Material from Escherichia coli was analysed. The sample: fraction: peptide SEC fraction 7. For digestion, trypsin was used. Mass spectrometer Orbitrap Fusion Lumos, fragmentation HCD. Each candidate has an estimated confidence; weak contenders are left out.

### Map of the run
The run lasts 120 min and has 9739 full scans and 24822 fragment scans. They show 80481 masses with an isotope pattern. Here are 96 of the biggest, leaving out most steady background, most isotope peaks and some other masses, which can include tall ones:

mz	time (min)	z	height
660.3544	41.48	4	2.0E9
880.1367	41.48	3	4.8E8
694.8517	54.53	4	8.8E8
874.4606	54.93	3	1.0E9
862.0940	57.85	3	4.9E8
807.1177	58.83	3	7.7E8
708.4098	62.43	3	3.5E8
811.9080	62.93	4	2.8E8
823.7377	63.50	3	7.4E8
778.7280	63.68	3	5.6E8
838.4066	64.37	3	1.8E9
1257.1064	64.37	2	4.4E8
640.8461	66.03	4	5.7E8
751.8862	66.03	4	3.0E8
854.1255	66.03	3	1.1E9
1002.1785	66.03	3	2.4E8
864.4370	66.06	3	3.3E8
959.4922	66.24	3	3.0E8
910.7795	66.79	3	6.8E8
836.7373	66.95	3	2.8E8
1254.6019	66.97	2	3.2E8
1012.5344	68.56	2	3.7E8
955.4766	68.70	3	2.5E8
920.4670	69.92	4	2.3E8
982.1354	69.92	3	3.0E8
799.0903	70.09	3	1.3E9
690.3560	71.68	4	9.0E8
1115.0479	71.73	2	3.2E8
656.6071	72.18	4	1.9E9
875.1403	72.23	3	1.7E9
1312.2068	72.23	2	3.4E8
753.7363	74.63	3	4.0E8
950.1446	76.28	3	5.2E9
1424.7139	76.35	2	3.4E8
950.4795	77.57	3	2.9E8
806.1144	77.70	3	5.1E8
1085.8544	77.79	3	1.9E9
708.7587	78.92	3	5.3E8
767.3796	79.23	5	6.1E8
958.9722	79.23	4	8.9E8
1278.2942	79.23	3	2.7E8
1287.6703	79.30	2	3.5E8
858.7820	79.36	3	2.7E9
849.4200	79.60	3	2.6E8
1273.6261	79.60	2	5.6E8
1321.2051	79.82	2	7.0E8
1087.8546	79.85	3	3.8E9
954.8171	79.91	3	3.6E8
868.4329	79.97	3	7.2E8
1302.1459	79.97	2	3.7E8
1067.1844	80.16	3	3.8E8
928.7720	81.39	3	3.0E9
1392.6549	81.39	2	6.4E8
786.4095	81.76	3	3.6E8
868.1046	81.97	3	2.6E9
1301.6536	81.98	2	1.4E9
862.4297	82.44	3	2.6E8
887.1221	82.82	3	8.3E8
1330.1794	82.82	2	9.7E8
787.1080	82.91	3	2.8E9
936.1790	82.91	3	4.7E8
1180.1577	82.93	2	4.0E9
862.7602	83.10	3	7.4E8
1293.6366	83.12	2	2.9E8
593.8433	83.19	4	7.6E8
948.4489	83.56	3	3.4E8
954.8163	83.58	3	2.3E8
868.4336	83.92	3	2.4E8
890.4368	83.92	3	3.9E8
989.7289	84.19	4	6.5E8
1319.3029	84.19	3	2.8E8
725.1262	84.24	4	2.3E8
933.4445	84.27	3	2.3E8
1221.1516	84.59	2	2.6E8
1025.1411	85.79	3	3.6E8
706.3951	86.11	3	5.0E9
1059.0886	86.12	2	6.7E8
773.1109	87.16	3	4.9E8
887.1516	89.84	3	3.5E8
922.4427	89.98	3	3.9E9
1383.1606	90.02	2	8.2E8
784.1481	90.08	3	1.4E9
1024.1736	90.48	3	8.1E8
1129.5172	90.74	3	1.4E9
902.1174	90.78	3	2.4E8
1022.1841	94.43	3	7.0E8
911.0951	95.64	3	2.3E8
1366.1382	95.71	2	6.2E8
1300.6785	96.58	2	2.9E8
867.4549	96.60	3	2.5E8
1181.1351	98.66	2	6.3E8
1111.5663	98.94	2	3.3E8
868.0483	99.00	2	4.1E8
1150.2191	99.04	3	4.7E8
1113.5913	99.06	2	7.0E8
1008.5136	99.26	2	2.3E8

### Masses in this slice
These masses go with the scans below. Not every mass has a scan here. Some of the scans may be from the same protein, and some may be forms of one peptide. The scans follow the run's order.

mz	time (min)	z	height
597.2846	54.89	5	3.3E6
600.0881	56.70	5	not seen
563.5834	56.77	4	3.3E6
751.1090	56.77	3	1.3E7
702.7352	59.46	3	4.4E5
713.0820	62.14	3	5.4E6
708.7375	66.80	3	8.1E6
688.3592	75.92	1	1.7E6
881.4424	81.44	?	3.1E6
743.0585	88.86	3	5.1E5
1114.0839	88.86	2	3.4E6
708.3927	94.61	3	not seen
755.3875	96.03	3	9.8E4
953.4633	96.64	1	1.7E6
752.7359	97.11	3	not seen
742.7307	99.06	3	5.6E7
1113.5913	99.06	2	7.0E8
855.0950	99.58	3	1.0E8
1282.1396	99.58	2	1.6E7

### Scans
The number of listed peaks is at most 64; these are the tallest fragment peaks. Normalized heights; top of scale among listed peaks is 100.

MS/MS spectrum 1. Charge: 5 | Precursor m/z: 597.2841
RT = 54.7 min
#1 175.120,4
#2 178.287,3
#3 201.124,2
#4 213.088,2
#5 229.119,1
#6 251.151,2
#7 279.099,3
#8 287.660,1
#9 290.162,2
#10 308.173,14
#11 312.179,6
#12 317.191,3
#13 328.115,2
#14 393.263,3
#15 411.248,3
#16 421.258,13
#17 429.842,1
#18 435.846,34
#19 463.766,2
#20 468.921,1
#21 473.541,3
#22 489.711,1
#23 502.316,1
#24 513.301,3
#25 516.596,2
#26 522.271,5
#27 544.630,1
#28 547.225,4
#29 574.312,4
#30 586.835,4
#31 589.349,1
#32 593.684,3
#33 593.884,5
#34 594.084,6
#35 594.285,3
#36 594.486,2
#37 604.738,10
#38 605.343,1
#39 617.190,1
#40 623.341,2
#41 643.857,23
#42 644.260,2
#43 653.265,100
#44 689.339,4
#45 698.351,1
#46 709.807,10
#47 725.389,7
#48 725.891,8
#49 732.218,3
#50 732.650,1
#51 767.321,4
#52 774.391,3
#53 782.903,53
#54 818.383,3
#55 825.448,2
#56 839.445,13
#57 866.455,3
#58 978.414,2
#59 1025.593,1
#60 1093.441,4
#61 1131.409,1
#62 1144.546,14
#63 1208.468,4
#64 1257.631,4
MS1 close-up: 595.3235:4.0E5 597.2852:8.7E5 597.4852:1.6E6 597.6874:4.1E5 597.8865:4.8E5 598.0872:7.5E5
Interpretation: GLHIPAVTHVFNYDLPDDC(cam)EDYVHR
Chance of being right: 99%
Protein: ATP-dependent RNA helicase RhlB (rhlB, P0A8J8)
Explained peaks:
* 175.120 = y1
* 312.179 = y2
* 411.248 = y3
* 574.312 = y4
* 287.660 = y4^2
* 689.339 = y5
* 818.383 = y6
* 978.414 = y7
* 489.711 = y7^2
* 1093.441 = y8
* 547.225 = y8^2
* 1208.468 = y9
* 604.738 = y9^2
* 653.265 = y10^2
* 435.846 = y10^3
* 709.807 = y11^2
* 473.541 = y11^3
* 767.321 = y12^2
* 308.173 = b3
* 421.258 = b4
* 589.349 = b6
* 463.766 = b9^2
* 1025.593 = b10
* 513.301 = b10^2
* 586.835 = b11^2
* 643.857 = b12^2
* 725.389 = b13^2
* 782.903 = b14^2
* 522.271 = b14^3
* 839.445 = b15^2
* 644.260 = y10-H2O^2
* 290.162 = b3-H2O
* 774.391 = b14-NH3^2
* 393.263 = a4
* 593.684 = p-H2O^5
* 593.884 = p-NH3^5
* 201.124 = int(VT)
* 213.088 = int(PD)
* 229.119 = int(DL)
* 251.151 = int(LH)
* 279.099 = int(YD)
* 328.115 = int(PDD)
* 605.343 = int(PAVTHV)
* 617.190 = int(PDDC(cam)E)
* 732.218 = int(PDDC(cam)ED)
* 594.084 = p-NH3^5 M+1
* 594.285 = p-NH3^5 M+2
* 594.486 = p-NH3^5 M+3
* 725.891 = b13^2 M+1

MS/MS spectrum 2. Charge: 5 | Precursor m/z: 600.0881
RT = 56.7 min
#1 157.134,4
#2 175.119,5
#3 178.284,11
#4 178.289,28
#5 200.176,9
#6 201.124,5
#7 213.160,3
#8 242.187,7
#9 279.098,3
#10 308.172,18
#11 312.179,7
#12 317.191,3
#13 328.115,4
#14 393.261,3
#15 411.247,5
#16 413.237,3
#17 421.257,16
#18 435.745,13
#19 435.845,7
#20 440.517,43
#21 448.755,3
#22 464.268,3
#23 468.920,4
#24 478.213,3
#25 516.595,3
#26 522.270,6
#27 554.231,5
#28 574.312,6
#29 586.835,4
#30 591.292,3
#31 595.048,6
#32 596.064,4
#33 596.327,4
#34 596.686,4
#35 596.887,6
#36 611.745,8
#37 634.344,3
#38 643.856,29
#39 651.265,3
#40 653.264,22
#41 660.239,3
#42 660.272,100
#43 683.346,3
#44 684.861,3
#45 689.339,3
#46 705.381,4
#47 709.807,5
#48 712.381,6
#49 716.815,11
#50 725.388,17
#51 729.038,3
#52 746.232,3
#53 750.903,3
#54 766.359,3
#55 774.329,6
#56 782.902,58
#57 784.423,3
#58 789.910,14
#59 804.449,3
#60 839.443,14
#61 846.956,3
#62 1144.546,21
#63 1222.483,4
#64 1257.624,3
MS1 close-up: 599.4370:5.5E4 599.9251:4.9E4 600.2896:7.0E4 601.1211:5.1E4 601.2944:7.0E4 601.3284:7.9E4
Relative to scan 1, the neutral mass is about 14.02 Da heavier. The peaks in common include that scan's b14^2, b14^3, b15^2, y1, y2, y3, y4 and y5. Shifted by that mass, divided by the ion's charge: scan 1's y8^2 to 554.231, y9 to 1222.483, y9^2 to 611.745, y10^2 to 660.272, y10^3 to 440.517.
Interpretation: GLHIPAVTHVFNYDLPDDC(cam)E(me)DYVHR
Chance of being right: 60%
Other contenders: GLHIPAVTHVFNYDLPDD(me)C(cam)EDYVHR, 25%
The doubt is over which residue is modified.
Protein: ATP-dependent RNA helicase RhlB (rhlB, P0A8J8)
Explained peaks (best match):
* 175.119 = y1
* 312.179 = y2
* 411.247 = y3
* 574.312 = y4
* 689.339 = y5
* 554.231 = y8^2
* 1222.483 = y9
* 611.745 = y9^2
* 660.272 = y10^2
* 440.517 = y10^3
* 716.815 = y11^2
* 478.213 = y11^3
* 774.329 = y12^2
* 308.172 = b3
* 421.257 = b4
* 586.835 = b11^2
* 643.856 = b12^2
* 725.388 = b13^2
* 782.902 = b14^2
* 522.270 = b14^3
* 839.443 = b15^2
* 651.265 = y10-H2O^2
* 393.261 = a4
* 596.686 = p-NH3^5
* 201.124 = int(VT)
* 279.098 = int(YD)
* 328.115 = int(PDD)
* 746.232 = int(PDDC(cam)E(me)D)
* 596.887 = p-NH3^5 M+1

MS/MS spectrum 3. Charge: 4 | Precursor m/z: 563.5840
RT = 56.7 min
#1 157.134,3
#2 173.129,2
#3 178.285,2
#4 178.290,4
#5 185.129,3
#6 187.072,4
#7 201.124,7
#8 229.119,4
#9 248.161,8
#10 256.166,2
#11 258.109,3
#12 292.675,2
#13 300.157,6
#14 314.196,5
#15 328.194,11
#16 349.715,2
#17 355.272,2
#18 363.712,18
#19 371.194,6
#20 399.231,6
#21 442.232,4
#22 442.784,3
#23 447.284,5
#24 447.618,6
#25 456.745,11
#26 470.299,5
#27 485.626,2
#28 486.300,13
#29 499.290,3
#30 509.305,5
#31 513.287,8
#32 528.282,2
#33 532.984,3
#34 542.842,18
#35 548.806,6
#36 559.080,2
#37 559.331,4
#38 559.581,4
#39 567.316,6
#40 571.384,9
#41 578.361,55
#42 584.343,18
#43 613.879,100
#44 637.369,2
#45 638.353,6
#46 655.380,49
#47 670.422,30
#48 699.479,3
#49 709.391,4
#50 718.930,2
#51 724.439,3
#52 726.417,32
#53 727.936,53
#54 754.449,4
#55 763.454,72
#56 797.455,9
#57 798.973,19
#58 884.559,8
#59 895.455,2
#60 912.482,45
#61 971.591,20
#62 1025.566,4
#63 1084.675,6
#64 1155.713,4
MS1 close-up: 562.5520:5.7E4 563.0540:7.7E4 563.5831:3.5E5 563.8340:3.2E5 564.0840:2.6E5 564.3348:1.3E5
Interpretation: KLLDNAAADLAAISGQKPLITK
Chance of being right: 99%
Protein: Large ribosomal subunit protein uL5 (rplE, P62401)
Explained peaks:
* 248.161 = y2
* 571.384 = y5
* 699.479 = y6
* 884.559 = y8
* 442.784 = y8^2
* 971.591 = y9
* 486.300 = y9^2
* 1084.675 = y10
* 542.842 = y10^2
* 1155.713 = y11
* 578.361 = y11^2
* 613.879 = y12^2
* 670.422 = y13^2
* 447.284 = y13^3
* 727.936 = y14^2
* 485.626 = y14^3
* 763.454 = y15^2
* 509.305 = y15^3
* 798.973 = y16^2
* 532.984 = y16^3
* 355.272 = b3
* 470.299 = b4
* 584.343 = b5
* 292.675 = b5^2
* 655.380 = b6
* 328.194 = b6^2
* 726.417 = b7
* 363.712 = b7^2
* 797.455 = b8
* 399.231 = b8^2
* 912.482 = b9
* 456.745 = b9^2
* 1025.566 = b10
* 513.287 = b10^2
* 548.806 = b11^2
* 718.930 = y14-H2O^2
* 754.449 = y15-H2O^2
* 567.316 = b5-NH3
* 637.369 = b6-H2O
* 638.353 = b6-NH3
* 709.391 = b7-NH3
* 895.455 = b9-NH3
* 559.080 = p-H2O^4
* 559.331 = p-NH3^4
* 157.134 = int(LA-CO)
* 173.129 = int(IS-CO)
* 185.129 = int(LA)
* 187.072 = int(AD)
* 201.124 = int(IS)
* 229.119 = int(LD)
* 256.166 = int(LAA)
* 258.109 = int(AAD)
* 300.157 = int(ADL)
* 371.194 = int(AADL)
* 447.618 = y13^3 M+1
* 559.581 = p-NH3^4 M+1

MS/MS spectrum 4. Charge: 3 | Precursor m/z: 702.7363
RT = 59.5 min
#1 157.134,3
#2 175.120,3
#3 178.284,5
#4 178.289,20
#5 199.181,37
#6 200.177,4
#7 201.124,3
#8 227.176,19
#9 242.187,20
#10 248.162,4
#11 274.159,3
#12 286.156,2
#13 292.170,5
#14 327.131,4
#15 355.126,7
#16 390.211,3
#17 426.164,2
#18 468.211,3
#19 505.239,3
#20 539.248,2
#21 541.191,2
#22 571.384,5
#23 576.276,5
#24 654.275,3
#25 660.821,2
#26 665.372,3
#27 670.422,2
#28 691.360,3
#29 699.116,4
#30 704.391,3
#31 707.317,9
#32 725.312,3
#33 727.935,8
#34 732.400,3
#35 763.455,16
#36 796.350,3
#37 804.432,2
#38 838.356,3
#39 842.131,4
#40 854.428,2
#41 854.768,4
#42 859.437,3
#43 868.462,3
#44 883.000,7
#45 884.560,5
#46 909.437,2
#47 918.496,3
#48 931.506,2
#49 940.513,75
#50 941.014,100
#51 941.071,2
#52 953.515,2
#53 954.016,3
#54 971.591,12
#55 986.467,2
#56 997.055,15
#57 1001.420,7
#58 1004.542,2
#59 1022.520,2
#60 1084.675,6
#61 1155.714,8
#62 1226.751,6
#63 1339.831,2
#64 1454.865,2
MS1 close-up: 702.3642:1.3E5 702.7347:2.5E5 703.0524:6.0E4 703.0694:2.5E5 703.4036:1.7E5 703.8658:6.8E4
Against scan 3, the neutral mass is about 145.12 Da lighter. Shared peaks include scan 3's y5, y8, y9, y10, y11, y13^2, y14^2 and y15^2.
Interpretation: LLDN(-nh3)AAADLAAISGQKPLITK
Chance of being right: 70%
Protein: Large ribosomal subunit protein uL5 (rplE, P62401), if the peptide is right
Explained peaks:
* 248.162 = y2
* 571.384 = y5
* 884.560 = y8
* 971.591 = y9
* 1084.675 = y10
* 1155.714 = y11
* 1226.751 = y12
* 1339.831 = y13
* 670.422 = y13^2
* 1454.865 = y14
* 727.935 = y14^2
* 763.455 = y15^2
* 883.000 = y18^2
* 940.513 = y19^2
* 997.055 = y20^2
* 227.176 = b2
* 1022.520 = b11
* 931.506 = y19-H2O^2
* 199.181 = a2
* 201.124 = int(IS)
* 355.126 = int(DN(-nh3)AA)
* 941.014 = y19^2 M+1

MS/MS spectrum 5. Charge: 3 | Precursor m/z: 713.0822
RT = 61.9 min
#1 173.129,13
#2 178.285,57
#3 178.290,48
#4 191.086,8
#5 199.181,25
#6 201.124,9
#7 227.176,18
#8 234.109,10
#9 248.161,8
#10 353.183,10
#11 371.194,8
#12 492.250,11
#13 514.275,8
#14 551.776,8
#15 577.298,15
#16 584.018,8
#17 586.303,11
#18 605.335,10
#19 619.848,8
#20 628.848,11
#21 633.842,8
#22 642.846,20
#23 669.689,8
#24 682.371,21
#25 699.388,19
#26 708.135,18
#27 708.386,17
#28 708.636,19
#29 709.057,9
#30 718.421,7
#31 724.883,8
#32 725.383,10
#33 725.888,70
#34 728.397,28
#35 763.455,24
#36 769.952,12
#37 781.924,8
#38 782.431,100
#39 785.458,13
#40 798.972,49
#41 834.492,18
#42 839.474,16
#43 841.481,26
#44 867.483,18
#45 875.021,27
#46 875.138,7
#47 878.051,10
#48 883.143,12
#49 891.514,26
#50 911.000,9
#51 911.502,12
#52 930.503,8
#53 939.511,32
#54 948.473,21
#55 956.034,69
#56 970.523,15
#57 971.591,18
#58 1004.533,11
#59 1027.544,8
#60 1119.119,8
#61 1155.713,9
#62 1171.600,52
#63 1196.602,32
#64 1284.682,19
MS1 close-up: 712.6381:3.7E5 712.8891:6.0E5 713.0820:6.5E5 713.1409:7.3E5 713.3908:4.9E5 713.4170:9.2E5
Interpretation: unidentified

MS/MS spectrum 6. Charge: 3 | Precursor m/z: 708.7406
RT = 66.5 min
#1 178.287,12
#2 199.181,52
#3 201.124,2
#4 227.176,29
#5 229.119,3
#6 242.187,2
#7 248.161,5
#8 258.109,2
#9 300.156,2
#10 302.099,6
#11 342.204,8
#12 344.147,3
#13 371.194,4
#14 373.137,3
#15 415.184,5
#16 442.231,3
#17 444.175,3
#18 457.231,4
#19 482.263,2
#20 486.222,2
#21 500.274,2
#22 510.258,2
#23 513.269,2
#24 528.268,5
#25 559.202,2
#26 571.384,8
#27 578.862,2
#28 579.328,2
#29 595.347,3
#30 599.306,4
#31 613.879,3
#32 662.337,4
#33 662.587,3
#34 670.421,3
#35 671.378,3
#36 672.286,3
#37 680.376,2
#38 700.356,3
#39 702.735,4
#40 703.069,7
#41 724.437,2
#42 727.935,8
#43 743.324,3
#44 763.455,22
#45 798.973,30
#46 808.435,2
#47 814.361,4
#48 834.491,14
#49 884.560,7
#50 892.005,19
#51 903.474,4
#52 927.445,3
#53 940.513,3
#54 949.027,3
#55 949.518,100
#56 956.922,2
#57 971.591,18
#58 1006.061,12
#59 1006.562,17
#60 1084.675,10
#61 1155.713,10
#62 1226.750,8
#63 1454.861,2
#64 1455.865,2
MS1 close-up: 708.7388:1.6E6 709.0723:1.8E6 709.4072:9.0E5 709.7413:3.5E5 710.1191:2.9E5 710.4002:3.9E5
Against scan 3, the neutral mass is about 127.11 Da lighter. The peaks in common include that scan's y9, y10, y11, y12^2, y13^2, y14^2, y15^2 and y16^2. Shifted by that mass: that scan's b5 to 457.231 (b4 here), b6 to 528.268 (b5 here), b7 to 599.306 (b6 here).
Interpretation: LLDN(deam)AAADLAAISGQKPLITK
Chance of being right: 99%
Protein: Large ribosomal subunit protein uL5 (rplE, P62401)
Explained peaks:
* 248.161 = y2
* 571.384 = y5
* 884.560 = y8
* 971.591 = y9
* 1084.675 = y10
* 1155.713 = y11
* 1226.750 = y12
* 613.879 = y12^2
* 670.421 = y13^2
* 1454.861 = y14
* 727.935 = y14^2
* 763.455 = y15^2
* 798.973 = y16^2
* 834.491 = y17^2
* 892.005 = y18^2
* 949.518 = y19^2
* 1006.061 = y20^2
* 227.176 = b2
* 342.204 = b3
* 457.231 = b4
* 528.268 = b5
* 599.306 = b6
* 940.513 = y19-H2O^2
* 510.258 = b5-H2O
* 199.181 = a2
* 500.274 = a5
* 702.735 = p-H2O^3
* 703.069 = p-NH3^3
* 201.124 = int(IS)
* 229.119 = int(LD)
* 258.109 = int(N(deam)AA)
* 300.156 = int(ADL)
* 302.099 = int(DN(deam)A)
* 344.147 = int(LDN(deam))
* 371.194 = int(AADL)
* 373.137 = int(DN(deam)AA)
* 415.184 = int(LDN(deam)A)
* 1006.562 = y20^2 M+1
* 1455.865 = y14 M+1

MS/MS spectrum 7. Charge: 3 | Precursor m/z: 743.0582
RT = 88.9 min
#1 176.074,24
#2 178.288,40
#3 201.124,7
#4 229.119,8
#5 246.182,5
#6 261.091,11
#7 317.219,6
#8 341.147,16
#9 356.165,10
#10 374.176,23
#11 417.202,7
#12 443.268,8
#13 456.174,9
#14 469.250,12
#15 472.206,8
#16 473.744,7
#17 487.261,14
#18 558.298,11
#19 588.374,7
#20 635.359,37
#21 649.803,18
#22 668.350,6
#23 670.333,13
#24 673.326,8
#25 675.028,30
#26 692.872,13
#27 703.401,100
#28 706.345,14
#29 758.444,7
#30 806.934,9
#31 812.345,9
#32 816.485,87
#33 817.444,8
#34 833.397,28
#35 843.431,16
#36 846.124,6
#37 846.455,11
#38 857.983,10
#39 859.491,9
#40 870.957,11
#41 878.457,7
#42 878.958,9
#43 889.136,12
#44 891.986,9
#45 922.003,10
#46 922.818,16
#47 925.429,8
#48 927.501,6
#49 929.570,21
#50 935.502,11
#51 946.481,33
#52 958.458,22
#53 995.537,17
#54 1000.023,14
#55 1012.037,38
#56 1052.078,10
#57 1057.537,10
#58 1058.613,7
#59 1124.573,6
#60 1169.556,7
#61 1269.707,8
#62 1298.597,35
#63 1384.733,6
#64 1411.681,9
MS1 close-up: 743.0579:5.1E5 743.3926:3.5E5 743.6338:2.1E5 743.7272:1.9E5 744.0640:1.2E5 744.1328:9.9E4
Interpretation: EMLIADGIDPNELLN(deam)SLAAVK
Chance of being right: 99%
Protein: DNA-binding protein H-NS (hns, P0ACG0)
Explained peaks:
* 246.182 = y2
* 317.219 = y3
* 588.374 = y6
* 703.401 = y7
* 816.485 = y8
* 929.570 = y9
* 1058.613 = y10
* 1269.707 = y12
* 635.359 = y12^2
* 1384.733 = y13
* 692.872 = y13^2
* 870.957 = y17^2
* 927.501 = y18^2
* 261.091 = b2
* 374.176 = b3
* 487.261 = b4
* 558.298 = b5
* 673.326 = b6
* 843.431 = b8
* 958.458 = b9
* 1169.556 = b11
* 1298.597 = b12
* 1411.681 = b13
* 356.165 = b3-H2O
* 469.250 = b4-H2O
* 201.124 = int(SL)
* 229.119 = int(ID)
* 341.147 = int(PNE)
* 456.174 = int(DPNE)

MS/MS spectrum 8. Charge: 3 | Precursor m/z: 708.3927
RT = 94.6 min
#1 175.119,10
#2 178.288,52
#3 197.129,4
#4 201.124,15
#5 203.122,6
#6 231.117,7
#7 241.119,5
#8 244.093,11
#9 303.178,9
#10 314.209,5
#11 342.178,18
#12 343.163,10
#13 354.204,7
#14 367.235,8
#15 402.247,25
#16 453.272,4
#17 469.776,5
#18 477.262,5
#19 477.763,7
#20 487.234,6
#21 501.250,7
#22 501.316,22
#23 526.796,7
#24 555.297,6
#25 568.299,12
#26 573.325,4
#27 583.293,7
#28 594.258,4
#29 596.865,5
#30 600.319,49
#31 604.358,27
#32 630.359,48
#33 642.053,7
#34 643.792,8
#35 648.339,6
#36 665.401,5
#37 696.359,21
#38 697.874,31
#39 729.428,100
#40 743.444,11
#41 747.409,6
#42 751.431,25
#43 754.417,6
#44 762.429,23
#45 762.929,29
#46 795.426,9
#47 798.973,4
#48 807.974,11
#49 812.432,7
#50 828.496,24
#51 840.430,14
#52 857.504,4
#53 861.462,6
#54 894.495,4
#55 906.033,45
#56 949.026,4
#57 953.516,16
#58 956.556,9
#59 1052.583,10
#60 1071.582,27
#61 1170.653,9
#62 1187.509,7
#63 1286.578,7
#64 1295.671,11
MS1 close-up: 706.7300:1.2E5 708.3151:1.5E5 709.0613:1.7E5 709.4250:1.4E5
Interpretation: VMGQALPE(me)LVDQVVEVVQR
Chance of being right: 90%
Protein: UPF0250 protein YbeD (ybeD, P0A8J6)
Explained peaks:
* 175.119 = y1
* 303.178 = y2
* 402.247 = y3
* 501.316 = y4
* 630.359 = y5
* 729.428 = y6
* 828.496 = y7
* 956.556 = y8
* 1071.582 = y9
* 1170.653 = y10
* 762.429 = y13^2
* 231.117 = b2
* 487.234 = b5
* 600.319 = b6
* 840.430 = b8
* 953.516 = b9
* 1052.583 = b10
* 1295.671 = b12
* 469.776 = y8-H2O^2
* 583.293 = b6-NH3
* 203.122 = a2
* 812.432 = a8
* 241.119 = int(PE(me))
* 244.093 = int(DQ)
* 343.163 = int(VDQ)
* 354.204 = int(LPE(me))
* 453.272 = int(PE(me)LV)
* 568.299 = int(PE(me)LVD)
* 696.359 = int(PE(me)LVDQ)
* 762.929 = y13^2 M+1

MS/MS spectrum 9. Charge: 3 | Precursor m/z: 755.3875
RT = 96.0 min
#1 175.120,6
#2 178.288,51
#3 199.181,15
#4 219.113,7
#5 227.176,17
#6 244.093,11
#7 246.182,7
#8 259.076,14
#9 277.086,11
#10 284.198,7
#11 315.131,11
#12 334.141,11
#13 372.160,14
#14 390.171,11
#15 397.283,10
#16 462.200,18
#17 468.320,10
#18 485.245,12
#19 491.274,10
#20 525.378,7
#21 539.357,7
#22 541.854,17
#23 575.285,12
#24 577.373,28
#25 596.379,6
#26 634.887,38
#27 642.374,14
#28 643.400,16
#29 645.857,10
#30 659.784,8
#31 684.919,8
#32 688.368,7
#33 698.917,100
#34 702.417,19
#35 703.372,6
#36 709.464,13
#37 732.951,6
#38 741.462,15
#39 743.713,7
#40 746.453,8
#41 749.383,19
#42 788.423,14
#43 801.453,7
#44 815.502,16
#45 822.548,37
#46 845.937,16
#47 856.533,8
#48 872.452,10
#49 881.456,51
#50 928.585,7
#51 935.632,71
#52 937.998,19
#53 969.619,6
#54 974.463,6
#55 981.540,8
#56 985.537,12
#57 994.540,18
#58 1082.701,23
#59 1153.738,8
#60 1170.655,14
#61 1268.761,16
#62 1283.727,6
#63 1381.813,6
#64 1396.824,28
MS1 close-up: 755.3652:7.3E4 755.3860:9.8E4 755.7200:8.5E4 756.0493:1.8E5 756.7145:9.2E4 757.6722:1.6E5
Interpretation: EM(ox)LIADGIDPNELLNSLAAVK plus a sodium ion in place of a proton (+21.982 Da), site not determined
Chance of being right: 90%
Protein: DNA-binding protein H-NS (hns, P0ACG0)
Explained peaks:
* 246.182 = y2
* 702.417 = y7
* 815.502 = y8
* 928.585 = y9
* 645.857 = y12^2
* 703.372 = y13^2
* 788.423 = y15^2
* 845.937 = y16^2
* 881.456 = y17^2
* 937.998 = y18^2
* 994.540 = y19^2
* 277.086 = b2
* 390.171 = b3
* 872.452 = y17-H2O^2
* 985.537 = y19-H2O^2
* 259.076 = b2-H2O
* 372.160 = b3-H2O
* 485.245 = b4-H2O
* 749.383 = p-H2O^3
* 244.093 = int(ADG)

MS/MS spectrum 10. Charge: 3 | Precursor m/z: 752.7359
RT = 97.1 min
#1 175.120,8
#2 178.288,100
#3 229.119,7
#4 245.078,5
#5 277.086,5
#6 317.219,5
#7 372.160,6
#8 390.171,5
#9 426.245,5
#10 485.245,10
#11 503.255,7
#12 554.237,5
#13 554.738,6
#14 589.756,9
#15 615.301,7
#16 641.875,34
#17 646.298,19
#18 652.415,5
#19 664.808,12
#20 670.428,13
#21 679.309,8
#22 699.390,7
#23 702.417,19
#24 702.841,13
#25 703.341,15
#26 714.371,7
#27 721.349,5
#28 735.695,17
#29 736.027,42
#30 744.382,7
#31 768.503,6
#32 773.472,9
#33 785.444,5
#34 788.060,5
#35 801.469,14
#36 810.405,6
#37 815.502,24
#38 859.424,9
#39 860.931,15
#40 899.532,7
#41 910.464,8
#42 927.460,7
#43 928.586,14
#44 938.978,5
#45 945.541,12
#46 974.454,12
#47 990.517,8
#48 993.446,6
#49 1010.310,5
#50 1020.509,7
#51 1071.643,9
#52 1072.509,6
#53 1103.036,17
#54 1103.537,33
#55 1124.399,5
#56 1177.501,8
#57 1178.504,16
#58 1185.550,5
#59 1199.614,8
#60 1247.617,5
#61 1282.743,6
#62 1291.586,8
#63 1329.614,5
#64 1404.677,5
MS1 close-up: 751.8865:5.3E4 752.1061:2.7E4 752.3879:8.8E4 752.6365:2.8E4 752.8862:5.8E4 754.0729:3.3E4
Against scan 9, this peptide measures about 7.95 Da lighter. The peaks in common include that scan's b2, b3, y7, y8 and y9. Shifted by that mass, divided by the ion's charge: that scan's y12^2 to 641.875, y13^2 to 699.390.
Interpretation: EM(ox)LIADGIDPNE(me)LLNSLAAVK
Chance of being right: 90%
Protein: DNA-binding protein H-NS (hns, P0ACG0)
Explained peaks:
* 317.219 = y3
* 702.417 = y7
* 815.502 = y8
* 928.586 = y9
* 1071.643 = y10
* 1282.743 = y12
* 641.875 = y12^2
* 699.390 = y13^2
* 277.086 = b2
* 390.171 = b3
* 503.255 = b4
* 859.424 = b8
* 974.454 = b9
* 1185.550 = b11
* 372.160 = b3-H2O
* 485.245 = b4-H2O

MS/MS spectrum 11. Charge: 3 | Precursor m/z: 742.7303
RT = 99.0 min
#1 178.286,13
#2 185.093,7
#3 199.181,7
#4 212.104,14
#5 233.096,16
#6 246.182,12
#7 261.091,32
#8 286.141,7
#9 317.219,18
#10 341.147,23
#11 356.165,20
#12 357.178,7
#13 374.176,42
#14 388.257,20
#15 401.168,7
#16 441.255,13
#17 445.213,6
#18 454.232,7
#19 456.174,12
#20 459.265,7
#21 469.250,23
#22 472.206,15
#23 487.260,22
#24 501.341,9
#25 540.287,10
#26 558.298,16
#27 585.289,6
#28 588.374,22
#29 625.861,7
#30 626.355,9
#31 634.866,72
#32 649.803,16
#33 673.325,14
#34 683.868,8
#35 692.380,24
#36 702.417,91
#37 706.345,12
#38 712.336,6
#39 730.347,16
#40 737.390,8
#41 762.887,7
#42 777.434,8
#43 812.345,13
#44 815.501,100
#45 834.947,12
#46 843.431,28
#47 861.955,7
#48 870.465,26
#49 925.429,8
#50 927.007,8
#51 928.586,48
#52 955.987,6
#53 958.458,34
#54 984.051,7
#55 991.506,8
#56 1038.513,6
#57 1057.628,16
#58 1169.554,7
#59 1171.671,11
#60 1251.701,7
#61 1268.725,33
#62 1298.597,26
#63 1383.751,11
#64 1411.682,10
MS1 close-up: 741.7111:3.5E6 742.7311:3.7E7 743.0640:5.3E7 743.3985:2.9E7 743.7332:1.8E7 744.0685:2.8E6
Compared with scan 7, this peptide measures about 0.98 Da lighter. The peaks in common include scan 7's b8, b9, b11, b12, b13, y2, y3 and y6. Moved by the same mass: scan 7's y7 to 702.417, y8 to 815.501, y9 to 928.586, y10 to 1057.628, y12 to 1268.725.
Interpretation: EMLIADGIDPNELLNSLAAVK
Chance of being right: 99%
Protein: DNA-binding protein H-NS (hns, P0ACG0)
Explained peaks:
* 246.182 = y2
* 317.219 = y3
* 388.257 = y4
* 501.341 = y5
* 588.374 = y6
* 702.417 = y7
* 815.501 = y8
* 928.586 = y9
* 1057.628 = y10
* 1171.671 = y11
* 1268.725 = y12
* 634.866 = y12^2
* 1383.751 = y13
* 692.380 = y13^2
* 777.434 = y15^2
* 834.947 = y16^2
* 870.465 = y17^2
* 927.007 = y18^2
* 261.091 = b2
* 374.176 = b3
* 487.260 = b4
* 558.298 = b5
* 673.325 = b6
* 730.347 = b7
* 843.431 = b8
* 958.458 = b9
* 1169.554 = b11
* 1298.597 = b12
* 1411.682 = b13
* 1251.701 = y12-NH3
* 625.861 = y12-H2O^2
* 626.355 = y12-NH3^2
* 683.868 = y13-NH3^2
* 861.955 = y17-NH3^2
* 356.165 = b3-H2O
* 469.250 = b4-H2O
* 540.287 = b5-H2O
* 712.336 = b7-H2O
* 233.096 = a2
* 459.265 = a4
* 212.104 = int(PN)
* 286.141 = int(DGI)
* 341.147 = int(PNE)
* 357.178 = int(NEL)
* 401.168 = int(DGID)
* 454.232 = int(PNEL)
* 456.174 = int(DPNE)

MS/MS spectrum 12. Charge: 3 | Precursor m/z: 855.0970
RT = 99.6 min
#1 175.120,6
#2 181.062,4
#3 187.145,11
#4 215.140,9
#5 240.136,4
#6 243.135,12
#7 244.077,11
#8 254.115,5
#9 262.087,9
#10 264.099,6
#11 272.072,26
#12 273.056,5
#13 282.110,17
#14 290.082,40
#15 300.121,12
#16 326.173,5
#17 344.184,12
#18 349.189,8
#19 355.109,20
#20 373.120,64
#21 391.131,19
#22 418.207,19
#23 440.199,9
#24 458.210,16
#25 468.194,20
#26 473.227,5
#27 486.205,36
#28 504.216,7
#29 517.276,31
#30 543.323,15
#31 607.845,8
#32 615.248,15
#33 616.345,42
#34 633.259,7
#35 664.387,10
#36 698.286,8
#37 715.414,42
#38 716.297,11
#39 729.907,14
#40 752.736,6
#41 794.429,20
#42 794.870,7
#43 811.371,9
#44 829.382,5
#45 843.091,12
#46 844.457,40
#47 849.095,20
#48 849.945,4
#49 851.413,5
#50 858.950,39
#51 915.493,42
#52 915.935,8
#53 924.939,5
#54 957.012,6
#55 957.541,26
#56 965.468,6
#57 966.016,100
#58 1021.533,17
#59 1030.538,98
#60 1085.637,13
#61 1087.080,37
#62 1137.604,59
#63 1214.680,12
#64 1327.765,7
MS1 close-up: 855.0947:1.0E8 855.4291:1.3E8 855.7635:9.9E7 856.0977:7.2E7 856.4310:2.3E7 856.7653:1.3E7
Interpretation: EC(cam)TLETLEEMLEKLEVVVNER
Chance of being right: 99%
Protein: DNA-binding protein H-NS (hns, P0ACG0)
Explained peaks:
* 175.120 = y1
* 418.207 = y3
* 517.276 = y4
* 616.345 = y5
* 715.414 = y6
* 844.457 = y7
* 957.541 = y8
* 1085.637 = y9
* 543.323 = y9^2
* 1214.680 = y10
* 607.845 = y10^2
* 1327.765 = y11
* 664.387 = y11^2
* 729.907 = y12^2
* 794.429 = y13^2
* 858.950 = y14^2
* 915.493 = y15^2
* 966.016 = y16^2
* 1030.538 = y17^2
* 1087.080 = y18^2
* 1137.604 = y19^2
* 290.082 = b2
* 391.131 = b3
* 504.216 = b4
* 633.259 = b5
* 924.939 = b15^2
* 849.945 = y14-H2O^2
* 957.012 = y16-H2O^2
* 1021.533 = y17-H2O^2
* 272.072 = b2-H2O
* 373.120 = b3-H2O
* 486.205 = b4-H2O
* 615.248 = b5-H2O
* 716.297 = b6-H2O
* 829.382 = b7-H2O
* 794.870 = b13-H2O^2
* 851.413 = b14-H2O^2
* 915.935 = b15-H2O^2
* 965.468 = b16-H2O^2
* 262.087 = a2
* 849.095 = p-H2O^3
* 187.145 = int(TL-CO)
* 215.140 = int(TL)
* 243.135 = int(LE)
* 326.173 = int(TLE-H2O)
* 344.184 = int(TLE)
* 473.227 = int(ETLE)

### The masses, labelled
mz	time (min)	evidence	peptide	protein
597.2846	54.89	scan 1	GLHIPAVTHVFNYDLPDDC(cam)EDYVHR	rhlB
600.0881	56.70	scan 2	GLHIPAVTHVFNYDLPDDC(cam)E(me)DYVHR (site uncertain)	rhlB
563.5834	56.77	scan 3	KLLDNAAADLAAISGQKPLITK	rplE
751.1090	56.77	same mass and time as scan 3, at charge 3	KLLDNAAADLAAISGQKPLITK	rplE
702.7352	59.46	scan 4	LLDN(-nh3)AAADLAAISGQKPLITK (uncertain)	rplE, if the peptide is right
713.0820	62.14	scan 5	not assigned	-
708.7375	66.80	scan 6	LLDN(deam)AAADLAAISGQKPLITK	rplE
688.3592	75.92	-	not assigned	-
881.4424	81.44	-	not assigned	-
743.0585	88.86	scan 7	EMLIADGIDPNELLN(deam)SLAAVK	hns
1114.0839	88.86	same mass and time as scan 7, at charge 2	EMLIADGIDPNELLN(deam)SLAAVK	hns
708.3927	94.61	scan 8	VMGQALPE(me)LVDQVVEVVQR	ybeD
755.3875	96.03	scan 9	EM(ox)LIADGIDPNELLNSLAAVK plus a sodium ion in place of a proton (+21.982 Da), site not determined	hns
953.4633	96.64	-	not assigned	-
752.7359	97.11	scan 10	EM(ox)LIADGIDPNE(me)LLNSLAAVK	hns
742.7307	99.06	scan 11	EMLIADGIDPNELLNSLAAVK	hns
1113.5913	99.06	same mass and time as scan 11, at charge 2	EMLIADGIDPNELLNSLAAVK	hns
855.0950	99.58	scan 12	EC(cam)TLETLEEMLEKLEVVVNER	hns
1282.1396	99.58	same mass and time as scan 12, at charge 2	EC(cam)TLETLEEMLEKLEVVVNER	hns

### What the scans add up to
- Scans 3 and 6: 2 peptides of Large ribosomal subunit protein uL5 (rplE, P62401). These scans cover residues 48-69 of its 179 residues. Scan 4 may belong here too.
- Scans 7, 9, 10, 11 and 12: 2 peptides of DNA-binding protein H-NS (hns, P0ACG0). These scans cover residues 20-40 and 63-83 of its 137 residues.